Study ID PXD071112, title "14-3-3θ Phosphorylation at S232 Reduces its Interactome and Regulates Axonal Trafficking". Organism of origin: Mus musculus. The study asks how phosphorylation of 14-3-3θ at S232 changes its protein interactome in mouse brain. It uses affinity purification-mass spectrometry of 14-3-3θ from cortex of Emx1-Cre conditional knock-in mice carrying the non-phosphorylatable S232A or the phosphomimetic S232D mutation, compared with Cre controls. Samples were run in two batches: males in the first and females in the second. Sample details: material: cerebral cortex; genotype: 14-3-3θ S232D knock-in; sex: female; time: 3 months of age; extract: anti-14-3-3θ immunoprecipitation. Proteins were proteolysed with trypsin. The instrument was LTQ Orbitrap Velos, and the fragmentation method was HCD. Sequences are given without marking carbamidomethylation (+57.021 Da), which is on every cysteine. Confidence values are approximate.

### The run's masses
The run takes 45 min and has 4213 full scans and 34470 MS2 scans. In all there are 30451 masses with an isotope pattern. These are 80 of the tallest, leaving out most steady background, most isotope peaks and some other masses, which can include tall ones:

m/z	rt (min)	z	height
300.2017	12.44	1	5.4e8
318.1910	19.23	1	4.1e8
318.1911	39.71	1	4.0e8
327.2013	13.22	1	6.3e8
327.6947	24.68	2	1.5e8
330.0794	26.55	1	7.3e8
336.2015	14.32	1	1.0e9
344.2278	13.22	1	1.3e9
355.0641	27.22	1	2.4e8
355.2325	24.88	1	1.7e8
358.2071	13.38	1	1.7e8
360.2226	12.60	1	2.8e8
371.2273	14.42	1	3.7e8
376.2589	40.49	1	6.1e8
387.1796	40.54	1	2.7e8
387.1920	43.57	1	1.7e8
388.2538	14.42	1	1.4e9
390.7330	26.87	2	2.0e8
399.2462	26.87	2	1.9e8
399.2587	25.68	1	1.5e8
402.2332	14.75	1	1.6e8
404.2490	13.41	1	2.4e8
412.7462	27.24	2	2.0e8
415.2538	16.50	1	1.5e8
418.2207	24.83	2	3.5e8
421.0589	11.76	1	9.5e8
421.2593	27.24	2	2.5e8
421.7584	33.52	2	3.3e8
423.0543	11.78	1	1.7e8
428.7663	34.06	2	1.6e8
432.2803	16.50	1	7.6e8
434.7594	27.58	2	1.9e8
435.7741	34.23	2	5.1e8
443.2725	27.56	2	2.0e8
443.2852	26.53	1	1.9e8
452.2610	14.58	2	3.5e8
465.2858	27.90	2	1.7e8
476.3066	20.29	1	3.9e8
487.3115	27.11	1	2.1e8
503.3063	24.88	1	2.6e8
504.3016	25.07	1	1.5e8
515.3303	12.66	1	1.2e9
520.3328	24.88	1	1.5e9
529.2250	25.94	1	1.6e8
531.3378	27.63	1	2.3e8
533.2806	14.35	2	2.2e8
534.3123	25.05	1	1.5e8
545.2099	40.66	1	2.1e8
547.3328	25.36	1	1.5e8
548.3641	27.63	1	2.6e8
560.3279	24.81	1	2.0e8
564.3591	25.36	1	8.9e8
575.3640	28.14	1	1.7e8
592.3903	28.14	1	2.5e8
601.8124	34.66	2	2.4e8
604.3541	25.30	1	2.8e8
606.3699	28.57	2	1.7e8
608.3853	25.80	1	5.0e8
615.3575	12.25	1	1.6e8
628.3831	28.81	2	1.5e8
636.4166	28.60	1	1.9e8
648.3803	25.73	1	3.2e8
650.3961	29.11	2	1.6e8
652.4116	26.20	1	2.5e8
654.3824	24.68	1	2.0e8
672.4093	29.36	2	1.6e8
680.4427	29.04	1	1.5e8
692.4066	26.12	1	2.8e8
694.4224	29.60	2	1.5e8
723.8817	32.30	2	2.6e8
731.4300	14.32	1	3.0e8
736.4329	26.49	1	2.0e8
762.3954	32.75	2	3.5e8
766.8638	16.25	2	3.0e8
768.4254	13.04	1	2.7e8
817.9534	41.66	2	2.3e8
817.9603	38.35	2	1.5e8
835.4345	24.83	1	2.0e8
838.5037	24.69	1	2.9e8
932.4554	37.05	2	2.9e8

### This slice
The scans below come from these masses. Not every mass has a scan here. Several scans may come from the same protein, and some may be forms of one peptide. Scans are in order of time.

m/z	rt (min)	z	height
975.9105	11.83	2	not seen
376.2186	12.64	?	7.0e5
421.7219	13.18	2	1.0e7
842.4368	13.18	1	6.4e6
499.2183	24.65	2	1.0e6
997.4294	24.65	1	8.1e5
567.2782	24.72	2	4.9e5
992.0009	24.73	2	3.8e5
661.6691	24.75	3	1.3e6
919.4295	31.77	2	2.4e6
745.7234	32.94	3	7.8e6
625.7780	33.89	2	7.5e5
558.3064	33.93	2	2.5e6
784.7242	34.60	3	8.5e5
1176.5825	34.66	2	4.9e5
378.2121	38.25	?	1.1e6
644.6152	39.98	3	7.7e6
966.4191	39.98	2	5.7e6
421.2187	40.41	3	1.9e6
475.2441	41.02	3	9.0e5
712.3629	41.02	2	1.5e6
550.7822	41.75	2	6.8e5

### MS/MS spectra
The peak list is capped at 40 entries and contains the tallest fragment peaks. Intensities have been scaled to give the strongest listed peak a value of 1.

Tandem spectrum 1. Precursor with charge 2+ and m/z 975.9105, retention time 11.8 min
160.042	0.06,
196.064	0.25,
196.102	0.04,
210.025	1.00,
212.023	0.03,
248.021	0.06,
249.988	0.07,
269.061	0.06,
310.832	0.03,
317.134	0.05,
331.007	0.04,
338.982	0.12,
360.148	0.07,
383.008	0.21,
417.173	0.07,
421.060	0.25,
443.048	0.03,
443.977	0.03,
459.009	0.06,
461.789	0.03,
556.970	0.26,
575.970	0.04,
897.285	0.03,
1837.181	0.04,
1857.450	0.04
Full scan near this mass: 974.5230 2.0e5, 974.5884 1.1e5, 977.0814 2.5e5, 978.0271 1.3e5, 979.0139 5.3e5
Putative peptide: unidentified

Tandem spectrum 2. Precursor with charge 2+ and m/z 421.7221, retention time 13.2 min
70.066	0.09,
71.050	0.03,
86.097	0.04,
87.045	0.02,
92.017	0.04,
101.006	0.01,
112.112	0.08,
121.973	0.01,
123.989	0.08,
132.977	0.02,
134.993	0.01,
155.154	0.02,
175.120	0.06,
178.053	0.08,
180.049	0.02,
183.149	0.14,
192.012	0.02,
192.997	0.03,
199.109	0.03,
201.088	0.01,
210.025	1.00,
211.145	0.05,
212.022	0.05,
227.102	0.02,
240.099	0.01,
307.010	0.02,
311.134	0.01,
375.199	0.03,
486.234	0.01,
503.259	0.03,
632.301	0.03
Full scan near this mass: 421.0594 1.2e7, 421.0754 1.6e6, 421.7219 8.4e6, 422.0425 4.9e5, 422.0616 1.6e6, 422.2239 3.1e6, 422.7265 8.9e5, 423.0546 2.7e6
Putative peptide: IPEAQER
Chance of being right: 90%
Interpreted peaks: 175.120 is y1+; 503.259 is y4+; 632.301 is y5+; 211.145 is b2+; 486.234 is y4-NH3+; 183.149 is a2+; 70.066 is imm P; 86.097 is imm L/I

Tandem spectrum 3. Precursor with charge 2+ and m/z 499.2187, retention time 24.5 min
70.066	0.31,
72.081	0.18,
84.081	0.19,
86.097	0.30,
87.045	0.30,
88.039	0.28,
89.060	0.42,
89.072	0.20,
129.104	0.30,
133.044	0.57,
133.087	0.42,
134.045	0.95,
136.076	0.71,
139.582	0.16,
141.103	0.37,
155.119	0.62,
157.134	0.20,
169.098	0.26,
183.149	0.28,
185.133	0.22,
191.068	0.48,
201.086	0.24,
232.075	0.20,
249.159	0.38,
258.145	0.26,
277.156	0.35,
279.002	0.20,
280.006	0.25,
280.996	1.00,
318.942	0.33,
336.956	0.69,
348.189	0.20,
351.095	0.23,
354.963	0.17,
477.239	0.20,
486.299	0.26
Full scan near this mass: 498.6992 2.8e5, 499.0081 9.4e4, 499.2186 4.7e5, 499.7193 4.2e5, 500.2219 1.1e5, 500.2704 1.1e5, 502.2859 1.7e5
Putative peptide: YLAEVACGD
Chance of being right: 99%
Interpreted peaks: 134.045 is y1+; 191.068 is y2+; 351.095 is y3+; 277.156 is b2+; 348.189 is b3+; 477.239 is b4+; 249.159 is a2+; 72.081 is imm V; 86.097 is imm L/I; 88.039 is imm D; 133.044 is imm C(cam); 136.076 is imm Y

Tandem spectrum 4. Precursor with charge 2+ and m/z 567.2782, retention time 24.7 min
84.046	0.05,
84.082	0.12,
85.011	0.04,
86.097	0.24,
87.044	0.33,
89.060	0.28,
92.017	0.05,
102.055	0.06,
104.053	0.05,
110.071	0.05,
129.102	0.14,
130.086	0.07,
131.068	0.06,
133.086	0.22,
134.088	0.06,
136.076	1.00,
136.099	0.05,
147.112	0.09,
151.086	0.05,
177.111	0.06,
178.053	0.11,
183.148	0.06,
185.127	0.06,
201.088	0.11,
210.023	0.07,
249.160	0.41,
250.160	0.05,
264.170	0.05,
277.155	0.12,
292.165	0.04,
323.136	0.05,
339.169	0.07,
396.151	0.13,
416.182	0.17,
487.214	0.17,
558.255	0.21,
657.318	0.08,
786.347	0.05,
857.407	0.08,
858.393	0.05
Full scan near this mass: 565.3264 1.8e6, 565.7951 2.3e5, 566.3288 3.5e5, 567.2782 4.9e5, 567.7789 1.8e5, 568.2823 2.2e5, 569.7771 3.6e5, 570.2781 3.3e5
Putative peptide: YLAEVAAGD(-18.01)DK
Chance of being right: 45%
Lower-ranked matches: YLAEVAAGDD(-18.01)K (confidence 45%)
Too few site-determining ions to place the modification firmly.
Interpreted peaks for the leading candidate: 147.112 is y1+; 416.182 is y4+; 487.214 is y5+; 558.255 is y6+; 657.318 is y7+; 786.347 is y8+; 857.407 is y9+; 277.155 is b2+; 129.102 is y1-H2O+; 130.086 is y1-NH3+; 249.160 is a2+; 185.127 is internal LA; 201.088 is internal AE; 84.046 is imm E-H2O; 84.082 is imm K-NH3; 86.097 is imm L/I; 102.055 is imm E; 136.076 is imm Y

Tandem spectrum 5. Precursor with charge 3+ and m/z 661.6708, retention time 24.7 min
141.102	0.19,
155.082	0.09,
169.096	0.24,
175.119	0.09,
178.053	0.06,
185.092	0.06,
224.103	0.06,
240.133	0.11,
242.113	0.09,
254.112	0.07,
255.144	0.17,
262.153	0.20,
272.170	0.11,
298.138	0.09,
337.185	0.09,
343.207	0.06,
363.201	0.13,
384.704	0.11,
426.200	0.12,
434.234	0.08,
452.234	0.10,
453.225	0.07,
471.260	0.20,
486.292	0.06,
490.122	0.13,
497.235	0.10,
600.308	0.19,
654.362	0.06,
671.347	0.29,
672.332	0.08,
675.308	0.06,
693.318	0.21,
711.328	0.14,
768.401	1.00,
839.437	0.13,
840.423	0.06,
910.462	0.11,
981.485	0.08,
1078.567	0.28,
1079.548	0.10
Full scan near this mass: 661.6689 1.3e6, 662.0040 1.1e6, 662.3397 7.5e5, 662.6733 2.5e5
Putative peptide: GPSPSSPTPPPAAAPAEQAPR
Chance of being right: 99%
Interpreted peaks: 175.119 is y1+; 272.170 is y2+; 343.207 is y3+; 471.260 is y4+; 600.308 is y5+; 671.347 is y6+; 768.401 is y7+; 384.704 is y7++; 839.437 is y8+; 910.462 is y9+; 1078.567 is y11+; 155.082 is b2+; 242.113 is b3+; 426.200 is b5+; 711.328 is b8+; 255.144 is y2-NH3+; 224.103 is b3-H2O+; 693.318 is b8-H2O+; 141.102 is internal PA-CO; 169.096 is internal PA; 185.092 is internal PS; 240.133 is internal PAA; 298.138 is internal PAE; 337.185 is internal PPAA; 363.201 is internal PPPA; 497.235 is internal PAEQA

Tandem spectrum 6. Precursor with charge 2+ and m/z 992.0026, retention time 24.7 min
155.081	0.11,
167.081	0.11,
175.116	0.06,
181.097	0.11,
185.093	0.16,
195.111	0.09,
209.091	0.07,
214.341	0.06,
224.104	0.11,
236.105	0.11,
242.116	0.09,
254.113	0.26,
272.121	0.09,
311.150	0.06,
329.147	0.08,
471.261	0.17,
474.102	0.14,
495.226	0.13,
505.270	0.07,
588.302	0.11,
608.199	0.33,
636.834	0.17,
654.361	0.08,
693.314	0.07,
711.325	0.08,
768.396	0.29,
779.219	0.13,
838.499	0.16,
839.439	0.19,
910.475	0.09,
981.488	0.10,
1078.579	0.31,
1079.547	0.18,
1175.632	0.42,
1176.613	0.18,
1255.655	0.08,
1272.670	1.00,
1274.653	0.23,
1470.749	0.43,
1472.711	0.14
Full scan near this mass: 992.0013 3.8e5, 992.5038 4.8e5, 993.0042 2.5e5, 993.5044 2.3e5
The same neutral mass as scan 5, at another charge and at about the same time. Shared peaks include that scan's b3+, b8+, y1+, y4+, y7+, y8+, y9+ and y11+.
Putative peptide: GPSPSSPTPPPAAAPAEQAPR
Chance of being right: 99%
Interpreted peaks: 175.116 is y1+; 471.261 is y4+; 768.396 is y7+; 839.439 is y8+; 910.475 is y9+; 1078.579 is y11+; 1175.632 is y12+; 588.302 is y12++; 1272.670 is y13+; 636.834 is y13++; 1470.749 is y15+; 155.081 is b2+; 242.116 is b3+; 711.325 is b8+; 1255.655 is y13-NH3+; 224.104 is b3-H2O+; 495.226 is b6-H2O+; 693.314 is b8-H2O+; 167.081 is internal PS-H2O; 185.093 is internal PS; 195.111 is internal PP; 254.113 is internal SPS-H2O; 272.121 is internal SPS; 329.147 is internal AEQ

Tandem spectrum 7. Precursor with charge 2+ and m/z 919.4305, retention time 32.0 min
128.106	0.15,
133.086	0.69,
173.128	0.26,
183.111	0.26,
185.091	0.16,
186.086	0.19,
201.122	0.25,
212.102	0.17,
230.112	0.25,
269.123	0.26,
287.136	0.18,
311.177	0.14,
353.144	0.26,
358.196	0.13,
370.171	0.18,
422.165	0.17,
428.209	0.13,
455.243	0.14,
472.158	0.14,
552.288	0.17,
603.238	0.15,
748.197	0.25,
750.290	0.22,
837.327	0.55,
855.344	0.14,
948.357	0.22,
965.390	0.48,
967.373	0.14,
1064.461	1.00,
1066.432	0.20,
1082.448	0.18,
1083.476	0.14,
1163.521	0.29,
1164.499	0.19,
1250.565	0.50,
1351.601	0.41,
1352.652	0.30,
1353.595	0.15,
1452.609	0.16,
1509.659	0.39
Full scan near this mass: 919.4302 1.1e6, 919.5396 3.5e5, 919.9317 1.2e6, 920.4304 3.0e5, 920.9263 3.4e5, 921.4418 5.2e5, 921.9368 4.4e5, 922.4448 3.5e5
Putative peptide: not identified

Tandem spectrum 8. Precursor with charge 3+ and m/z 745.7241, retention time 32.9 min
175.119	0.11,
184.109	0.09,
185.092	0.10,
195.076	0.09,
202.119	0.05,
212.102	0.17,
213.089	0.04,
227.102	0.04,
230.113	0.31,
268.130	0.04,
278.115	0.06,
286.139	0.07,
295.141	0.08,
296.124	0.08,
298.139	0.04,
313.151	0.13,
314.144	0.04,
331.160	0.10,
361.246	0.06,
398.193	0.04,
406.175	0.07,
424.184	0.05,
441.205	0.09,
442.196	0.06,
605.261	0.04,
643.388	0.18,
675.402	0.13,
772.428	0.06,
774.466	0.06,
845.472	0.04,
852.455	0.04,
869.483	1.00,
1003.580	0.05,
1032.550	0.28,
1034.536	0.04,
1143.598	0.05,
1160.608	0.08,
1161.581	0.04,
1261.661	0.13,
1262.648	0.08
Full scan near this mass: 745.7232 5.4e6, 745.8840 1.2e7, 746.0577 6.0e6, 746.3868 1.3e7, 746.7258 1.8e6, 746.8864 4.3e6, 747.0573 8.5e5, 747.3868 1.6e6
Putative peptide: ADVVM(+15.99)TQTPSSVSAAVGGTVTIK
Chance of being right: 35%
Interpreted peaks: 361.246 is y3+; 675.402 is y7+; 774.466 is y8+; 1003.580 is y11+; 852.455 is y18++; 286.139 is b3+; 268.130 is b3-H2O+

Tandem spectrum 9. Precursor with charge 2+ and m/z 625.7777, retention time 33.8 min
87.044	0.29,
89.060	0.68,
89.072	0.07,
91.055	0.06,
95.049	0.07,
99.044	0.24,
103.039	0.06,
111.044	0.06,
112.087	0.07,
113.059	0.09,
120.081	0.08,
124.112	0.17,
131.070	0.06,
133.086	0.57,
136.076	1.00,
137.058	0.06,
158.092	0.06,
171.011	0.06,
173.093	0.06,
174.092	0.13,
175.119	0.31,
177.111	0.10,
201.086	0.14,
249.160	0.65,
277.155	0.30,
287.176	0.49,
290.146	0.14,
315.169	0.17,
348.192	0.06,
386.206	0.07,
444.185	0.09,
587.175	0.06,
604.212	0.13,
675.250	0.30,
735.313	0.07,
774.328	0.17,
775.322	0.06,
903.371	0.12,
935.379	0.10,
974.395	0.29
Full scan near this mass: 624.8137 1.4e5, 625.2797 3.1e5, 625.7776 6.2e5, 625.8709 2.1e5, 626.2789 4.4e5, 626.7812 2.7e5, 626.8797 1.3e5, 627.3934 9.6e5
Compared with scan 3, this peptide measures about 253.12 Da heavier. Shared peaks include that scan's b2+ and b3+. Shifted by that mass: scan 3's y2+ to 444.185 (y4+ here), y3+ to 604.212 (y5+ here).
Putative peptide: YLAEVACGD(-18.01)DR
Chance of being right: 85%
Interpreted peaks: 175.119 is y1+; 290.146 is y2+; 444.185 is y4+; 604.212 is y5+; 675.250 is y6+; 774.328 is y7+; 903.371 is y8+; 974.395 is y9+; 277.155 is b2+; 348.192 is b3+; 158.092 is y1-NH3+; 249.160 is a2+; 173.093 is internal AE-CO; 201.086 is internal AE; 112.087 is imm R-NH3; 136.076 is imm Y

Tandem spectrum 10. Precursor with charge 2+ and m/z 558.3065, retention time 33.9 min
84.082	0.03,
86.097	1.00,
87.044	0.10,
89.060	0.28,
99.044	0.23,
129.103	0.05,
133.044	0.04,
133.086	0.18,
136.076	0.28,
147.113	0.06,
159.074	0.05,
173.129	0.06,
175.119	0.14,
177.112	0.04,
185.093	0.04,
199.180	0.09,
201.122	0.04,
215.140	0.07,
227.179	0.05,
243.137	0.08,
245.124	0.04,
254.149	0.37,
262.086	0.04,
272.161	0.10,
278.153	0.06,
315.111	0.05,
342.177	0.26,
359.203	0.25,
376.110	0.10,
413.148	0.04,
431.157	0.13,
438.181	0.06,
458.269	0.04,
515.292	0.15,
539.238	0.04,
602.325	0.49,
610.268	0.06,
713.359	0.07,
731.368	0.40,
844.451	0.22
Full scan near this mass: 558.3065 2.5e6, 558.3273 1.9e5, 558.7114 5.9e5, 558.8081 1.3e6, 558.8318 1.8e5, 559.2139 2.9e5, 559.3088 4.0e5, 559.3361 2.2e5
Putative peptide: AISLEGEP(+15.99)RK
Chance of being right: 35%
Interpreted peaks: 147.113 is y1+; 602.325 is y5+; 731.368 is y6+; 844.451 is y7+; 272.161 is b3+; 129.103 is y1-H2O+; 713.359 is y6-H2O+; 254.149 is b3-H2O+; 173.129 is internal IS-CO; 201.122 is internal IS; 84.082 is imm K-NH3; 86.097 is imm L/I

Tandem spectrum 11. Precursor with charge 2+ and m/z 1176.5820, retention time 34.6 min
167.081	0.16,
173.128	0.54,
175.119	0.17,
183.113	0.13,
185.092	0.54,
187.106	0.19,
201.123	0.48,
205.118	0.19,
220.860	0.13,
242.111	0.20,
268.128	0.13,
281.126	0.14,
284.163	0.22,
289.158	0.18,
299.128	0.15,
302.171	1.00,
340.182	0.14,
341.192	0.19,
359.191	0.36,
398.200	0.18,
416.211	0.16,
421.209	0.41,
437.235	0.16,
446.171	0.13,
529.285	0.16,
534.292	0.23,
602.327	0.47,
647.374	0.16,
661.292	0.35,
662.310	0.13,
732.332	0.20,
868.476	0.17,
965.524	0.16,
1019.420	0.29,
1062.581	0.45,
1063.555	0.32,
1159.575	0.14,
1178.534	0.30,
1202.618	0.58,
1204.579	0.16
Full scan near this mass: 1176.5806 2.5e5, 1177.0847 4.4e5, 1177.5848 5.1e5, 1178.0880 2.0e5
Putative peptide: TVAPSTCSKPTCPPPELLGGPSV
Chance of being right: 90%
Interpreted peaks: 205.118 is y2+; 302.171 is y3+; 359.191 is y4+; 416.211 is y5+; 868.476 is y9+; 965.524 is y10+; 1062.581 is y11+; 201.123 is b2+; 187.106 is y2-H2O+; 284.163 is y3-H2O+; 398.200 is y5-H2O+; 183.113 is b2-H2O+; 173.128 is a2+; 167.081 is internal PS-H2O; 185.092 is internal PS; 242.111 is internal GPS; 421.209 is internal PPPE; 437.235 is internal PPEL; 446.171 is internal PSTC; 534.292 is internal PPPEL; 647.374 is internal PPPELL; 661.292 is internal PSTCSK

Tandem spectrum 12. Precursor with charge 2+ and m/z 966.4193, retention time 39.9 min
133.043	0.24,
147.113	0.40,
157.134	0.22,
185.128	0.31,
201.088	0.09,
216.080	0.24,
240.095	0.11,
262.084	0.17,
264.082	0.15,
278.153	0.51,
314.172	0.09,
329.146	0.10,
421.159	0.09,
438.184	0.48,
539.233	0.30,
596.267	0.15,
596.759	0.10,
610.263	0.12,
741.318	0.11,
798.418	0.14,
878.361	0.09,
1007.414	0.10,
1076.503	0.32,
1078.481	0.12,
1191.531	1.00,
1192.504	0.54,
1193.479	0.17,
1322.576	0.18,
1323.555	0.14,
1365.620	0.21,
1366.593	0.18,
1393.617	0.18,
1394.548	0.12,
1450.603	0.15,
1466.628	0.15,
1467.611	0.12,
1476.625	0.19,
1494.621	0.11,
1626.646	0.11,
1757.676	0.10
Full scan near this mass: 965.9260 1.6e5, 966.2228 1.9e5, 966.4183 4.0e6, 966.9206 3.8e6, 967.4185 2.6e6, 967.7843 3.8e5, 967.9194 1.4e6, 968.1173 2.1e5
Putative peptide: LAEQAERYDDMATCMK
Chance of being right: 99%
Interpreted peaks: 147.113 is y1+; 278.153 is y2+; 438.184 is y3+; 539.233 is y4+; 610.263 is y5+; 741.318 is y6+; 185.128 is b2+; 314.172 is b3+; 798.418 is b7+; 1076.503 is b9+; 1191.531 is b10+; 596.267 is b10++; 1322.576 is b11+; 1393.617 is b12+; 421.159 is y3-NH3+; 1476.625 is b13-H2O+; 157.134 is a2+; 1365.620 is a12+; 201.088 is internal AE; 262.084 is internal TC; 329.146 is internal AEQ; 133.043 is imm C(cam)

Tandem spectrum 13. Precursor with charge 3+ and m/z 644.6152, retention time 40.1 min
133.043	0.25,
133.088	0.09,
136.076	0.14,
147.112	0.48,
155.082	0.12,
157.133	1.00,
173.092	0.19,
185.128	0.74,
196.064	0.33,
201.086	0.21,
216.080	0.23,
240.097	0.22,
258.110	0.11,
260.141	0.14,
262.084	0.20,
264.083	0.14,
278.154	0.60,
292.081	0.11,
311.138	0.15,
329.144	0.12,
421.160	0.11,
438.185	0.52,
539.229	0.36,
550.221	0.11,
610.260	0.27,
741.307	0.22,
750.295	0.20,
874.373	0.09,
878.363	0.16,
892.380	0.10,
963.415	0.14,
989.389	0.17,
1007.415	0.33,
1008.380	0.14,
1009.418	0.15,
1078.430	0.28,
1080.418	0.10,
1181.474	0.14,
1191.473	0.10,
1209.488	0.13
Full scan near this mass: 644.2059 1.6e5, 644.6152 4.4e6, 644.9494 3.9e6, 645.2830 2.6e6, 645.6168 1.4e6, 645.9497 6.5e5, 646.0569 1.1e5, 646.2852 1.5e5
The same neutral mass as scan 12, at another charge and at about the same time. Shared peaks include scan 12's b2+, y1+, y2+, y3+, y4+, y5+ and y6+.
Putative peptide: LAEQAERYDDMATCMK
Chance of being right: 90%
Interpreted peaks: 147.112 is y1+; 278.154 is y2+; 438.185 is y3+; 539.229 is y4+; 610.260 is y5+; 741.307 is y6+; 874.373 is y14++; 185.128 is b2+; 260.141 is y2-H2O+; 421.160 is y3-NH3+; 157.133 is a2+; 155.082 is internal AT-H2O; 173.092 is internal AT; 201.086 is internal AE; 240.097 is internal EQ-H2O; 258.110 is internal EQ; 262.084 is internal TC; 329.144 is internal AEQ; 550.221 is internal RYDD; 133.043 is imm C(cam); 136.076 is imm Y

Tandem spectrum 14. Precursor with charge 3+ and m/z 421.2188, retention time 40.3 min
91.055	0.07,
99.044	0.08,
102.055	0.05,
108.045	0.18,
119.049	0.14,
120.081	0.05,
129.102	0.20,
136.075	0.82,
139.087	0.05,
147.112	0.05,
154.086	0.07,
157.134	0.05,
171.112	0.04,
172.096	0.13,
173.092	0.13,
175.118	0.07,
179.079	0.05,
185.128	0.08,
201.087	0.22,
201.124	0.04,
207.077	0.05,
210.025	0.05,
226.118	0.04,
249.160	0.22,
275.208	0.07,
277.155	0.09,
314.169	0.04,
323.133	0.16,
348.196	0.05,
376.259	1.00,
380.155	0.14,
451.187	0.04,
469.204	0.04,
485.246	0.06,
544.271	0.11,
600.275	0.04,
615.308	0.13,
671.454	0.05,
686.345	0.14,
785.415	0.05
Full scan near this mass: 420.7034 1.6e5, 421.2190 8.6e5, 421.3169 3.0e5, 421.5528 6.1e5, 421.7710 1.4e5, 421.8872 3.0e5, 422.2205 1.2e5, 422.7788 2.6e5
Putative peptide: YLAEVAAGDD(-18.01)KK
Chance of being right: 45%
Lower-ranked matches: YLAEVAAGD(-18.01)DKK (confidence 45%)
Too few site-determining ions to place the modification firmly.
Interpreted peaks for the leading candidate: 147.112 is y1+; 275.208 is y2+; 544.271 is y5+; 615.308 is y6+; 686.345 is y7+; 785.415 is y8+; 277.155 is b2+; 348.196 is b3+; 129.102 is y1-H2O+; 249.160 is a2+; 314.169 is internal LAE; 102.055 is imm E; 136.075 is imm Y

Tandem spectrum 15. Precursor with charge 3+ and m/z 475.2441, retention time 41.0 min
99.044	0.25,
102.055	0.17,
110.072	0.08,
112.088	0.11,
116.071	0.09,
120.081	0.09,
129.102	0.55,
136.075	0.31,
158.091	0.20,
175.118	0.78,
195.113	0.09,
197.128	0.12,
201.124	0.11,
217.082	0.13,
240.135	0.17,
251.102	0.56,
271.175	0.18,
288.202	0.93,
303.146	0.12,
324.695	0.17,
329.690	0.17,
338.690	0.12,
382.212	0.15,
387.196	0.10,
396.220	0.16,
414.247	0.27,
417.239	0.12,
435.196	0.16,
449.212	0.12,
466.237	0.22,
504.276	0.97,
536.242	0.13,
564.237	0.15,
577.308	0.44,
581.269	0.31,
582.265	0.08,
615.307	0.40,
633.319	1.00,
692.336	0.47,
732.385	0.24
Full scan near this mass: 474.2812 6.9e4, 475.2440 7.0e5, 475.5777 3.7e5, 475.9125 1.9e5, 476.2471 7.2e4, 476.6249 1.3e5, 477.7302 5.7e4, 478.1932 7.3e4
Putative peptide: DYREKVESELR
Chance of being right: 99%
Interpreted peaks: 175.118 is y1+; 288.202 is y2+; 417.239 is y3+; 504.276 is y4+; 633.319 is y5+; 732.385 is y6+; 435.196 is b3+; 564.237 is b4+; 692.336 is b5+; 158.091 is y1-NH3+; 271.175 is y2-NH3+; 615.307 is y5-H2O+; 387.196 is b6-H2O++; 251.102 is a2+; 536.242 is a4+; 217.082 is internal ES; 414.247 is internal REK; 449.212 is internal YRE; 577.308 is internal YREK; 102.055 is imm E; 112.088 is imm R-NH3; 136.075 is imm Y

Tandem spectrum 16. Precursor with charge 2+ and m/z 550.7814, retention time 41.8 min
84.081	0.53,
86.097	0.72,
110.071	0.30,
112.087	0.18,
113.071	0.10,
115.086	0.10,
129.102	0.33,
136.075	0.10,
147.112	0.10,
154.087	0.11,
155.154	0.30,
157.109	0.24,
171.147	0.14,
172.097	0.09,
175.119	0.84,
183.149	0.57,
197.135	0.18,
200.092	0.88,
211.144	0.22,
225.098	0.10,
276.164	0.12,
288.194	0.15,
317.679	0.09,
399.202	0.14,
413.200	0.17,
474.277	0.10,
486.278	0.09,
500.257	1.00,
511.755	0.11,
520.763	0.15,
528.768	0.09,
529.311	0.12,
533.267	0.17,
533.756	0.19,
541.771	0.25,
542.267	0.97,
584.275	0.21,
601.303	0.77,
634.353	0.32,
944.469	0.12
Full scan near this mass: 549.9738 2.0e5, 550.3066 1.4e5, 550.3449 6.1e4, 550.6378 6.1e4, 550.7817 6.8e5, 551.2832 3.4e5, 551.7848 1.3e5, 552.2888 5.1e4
Putative peptide: RGSGKDSHTR
Chance of being right: 99%
Interpreted peaks: 175.119 is y1+; 276.164 is y2+; 500.257 is y4+; 944.469 is y9+; 486.278 is b5+; 601.303 is b6+; 413.200 is b8++; 157.109 is y1-H2O+; 584.275 is b6-NH3+; 541.771 is precursor-H2O++; 542.267 is precursor-NH3++; 225.098 is internal SH; 84.081 is imm K-NH3; 110.071 is imm H; 112.087 is imm R-NH3

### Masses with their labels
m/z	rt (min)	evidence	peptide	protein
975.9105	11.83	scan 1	unknown	-
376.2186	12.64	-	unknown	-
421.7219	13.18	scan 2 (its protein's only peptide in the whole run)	IPEAQER	Hmcn2 (rests on one peptide)
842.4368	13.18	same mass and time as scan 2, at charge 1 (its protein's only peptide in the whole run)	IPEAQER	Hmcn2 (rests on one peptide)
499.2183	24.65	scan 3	YLAEVACGD	Ywhaq
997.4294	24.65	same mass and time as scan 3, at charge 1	YLAEVACGD	Ywhaq
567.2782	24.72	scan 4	YLAEVAAGD(-18.01)DK (site uncertain)	Ywhaz
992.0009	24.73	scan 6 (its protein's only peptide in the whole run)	GPSPSSPTPPPAAAPAEQAPR	Glcci1 (rests on one peptide)
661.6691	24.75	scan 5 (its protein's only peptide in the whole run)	GPSPSSPTPPPAAAPAEQAPR	Glcci1 (rests on one peptide)
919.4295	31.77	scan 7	unknown	-
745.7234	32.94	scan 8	ADVVM(+15.99)TQTPSSVSAAVGGTVTIK (only a guess)	-
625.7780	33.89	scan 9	YLAEVACGD(-18.01)DR	Ywhaq
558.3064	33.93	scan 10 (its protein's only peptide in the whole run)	AISLEGEP(+15.99)RK (only a guess)	Dlg2, if the peptide is right (rests on one peptide)
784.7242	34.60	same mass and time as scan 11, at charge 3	TVAPSTCSKPTCPPPELLGGPSV	-
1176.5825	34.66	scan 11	TVAPSTCSKPTCPPPELLGGPSV	-
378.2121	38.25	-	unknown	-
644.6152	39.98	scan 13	LAEQAERYDDMATCMK	Ywhaq
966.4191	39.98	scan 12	LAEQAERYDDMATCMK	Ywhaq
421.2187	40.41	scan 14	YLAEVAAGDD(-18.01)KK (site uncertain)	Ywhaz
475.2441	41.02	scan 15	DYREKVESELR	Ywhaq
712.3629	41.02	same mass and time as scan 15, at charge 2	DYREKVESELR	Ywhaq
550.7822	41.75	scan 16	RGSGKDSHTR	a variant or close relative of Mbp

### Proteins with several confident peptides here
- Scans 3, 9, 12, 13 and 15: 4 peptides of 14-3-3 protein theta (Ywhaq, P68254). These scans cover residues 12-27, 81-91 and 128-138 of its 245 residues.
- Scans 4 and 14: 2 peptides of 14-3-3 protein zeta/delta (Ywhaz, P63101). These scans cover residues 128-139 of its 245 residues.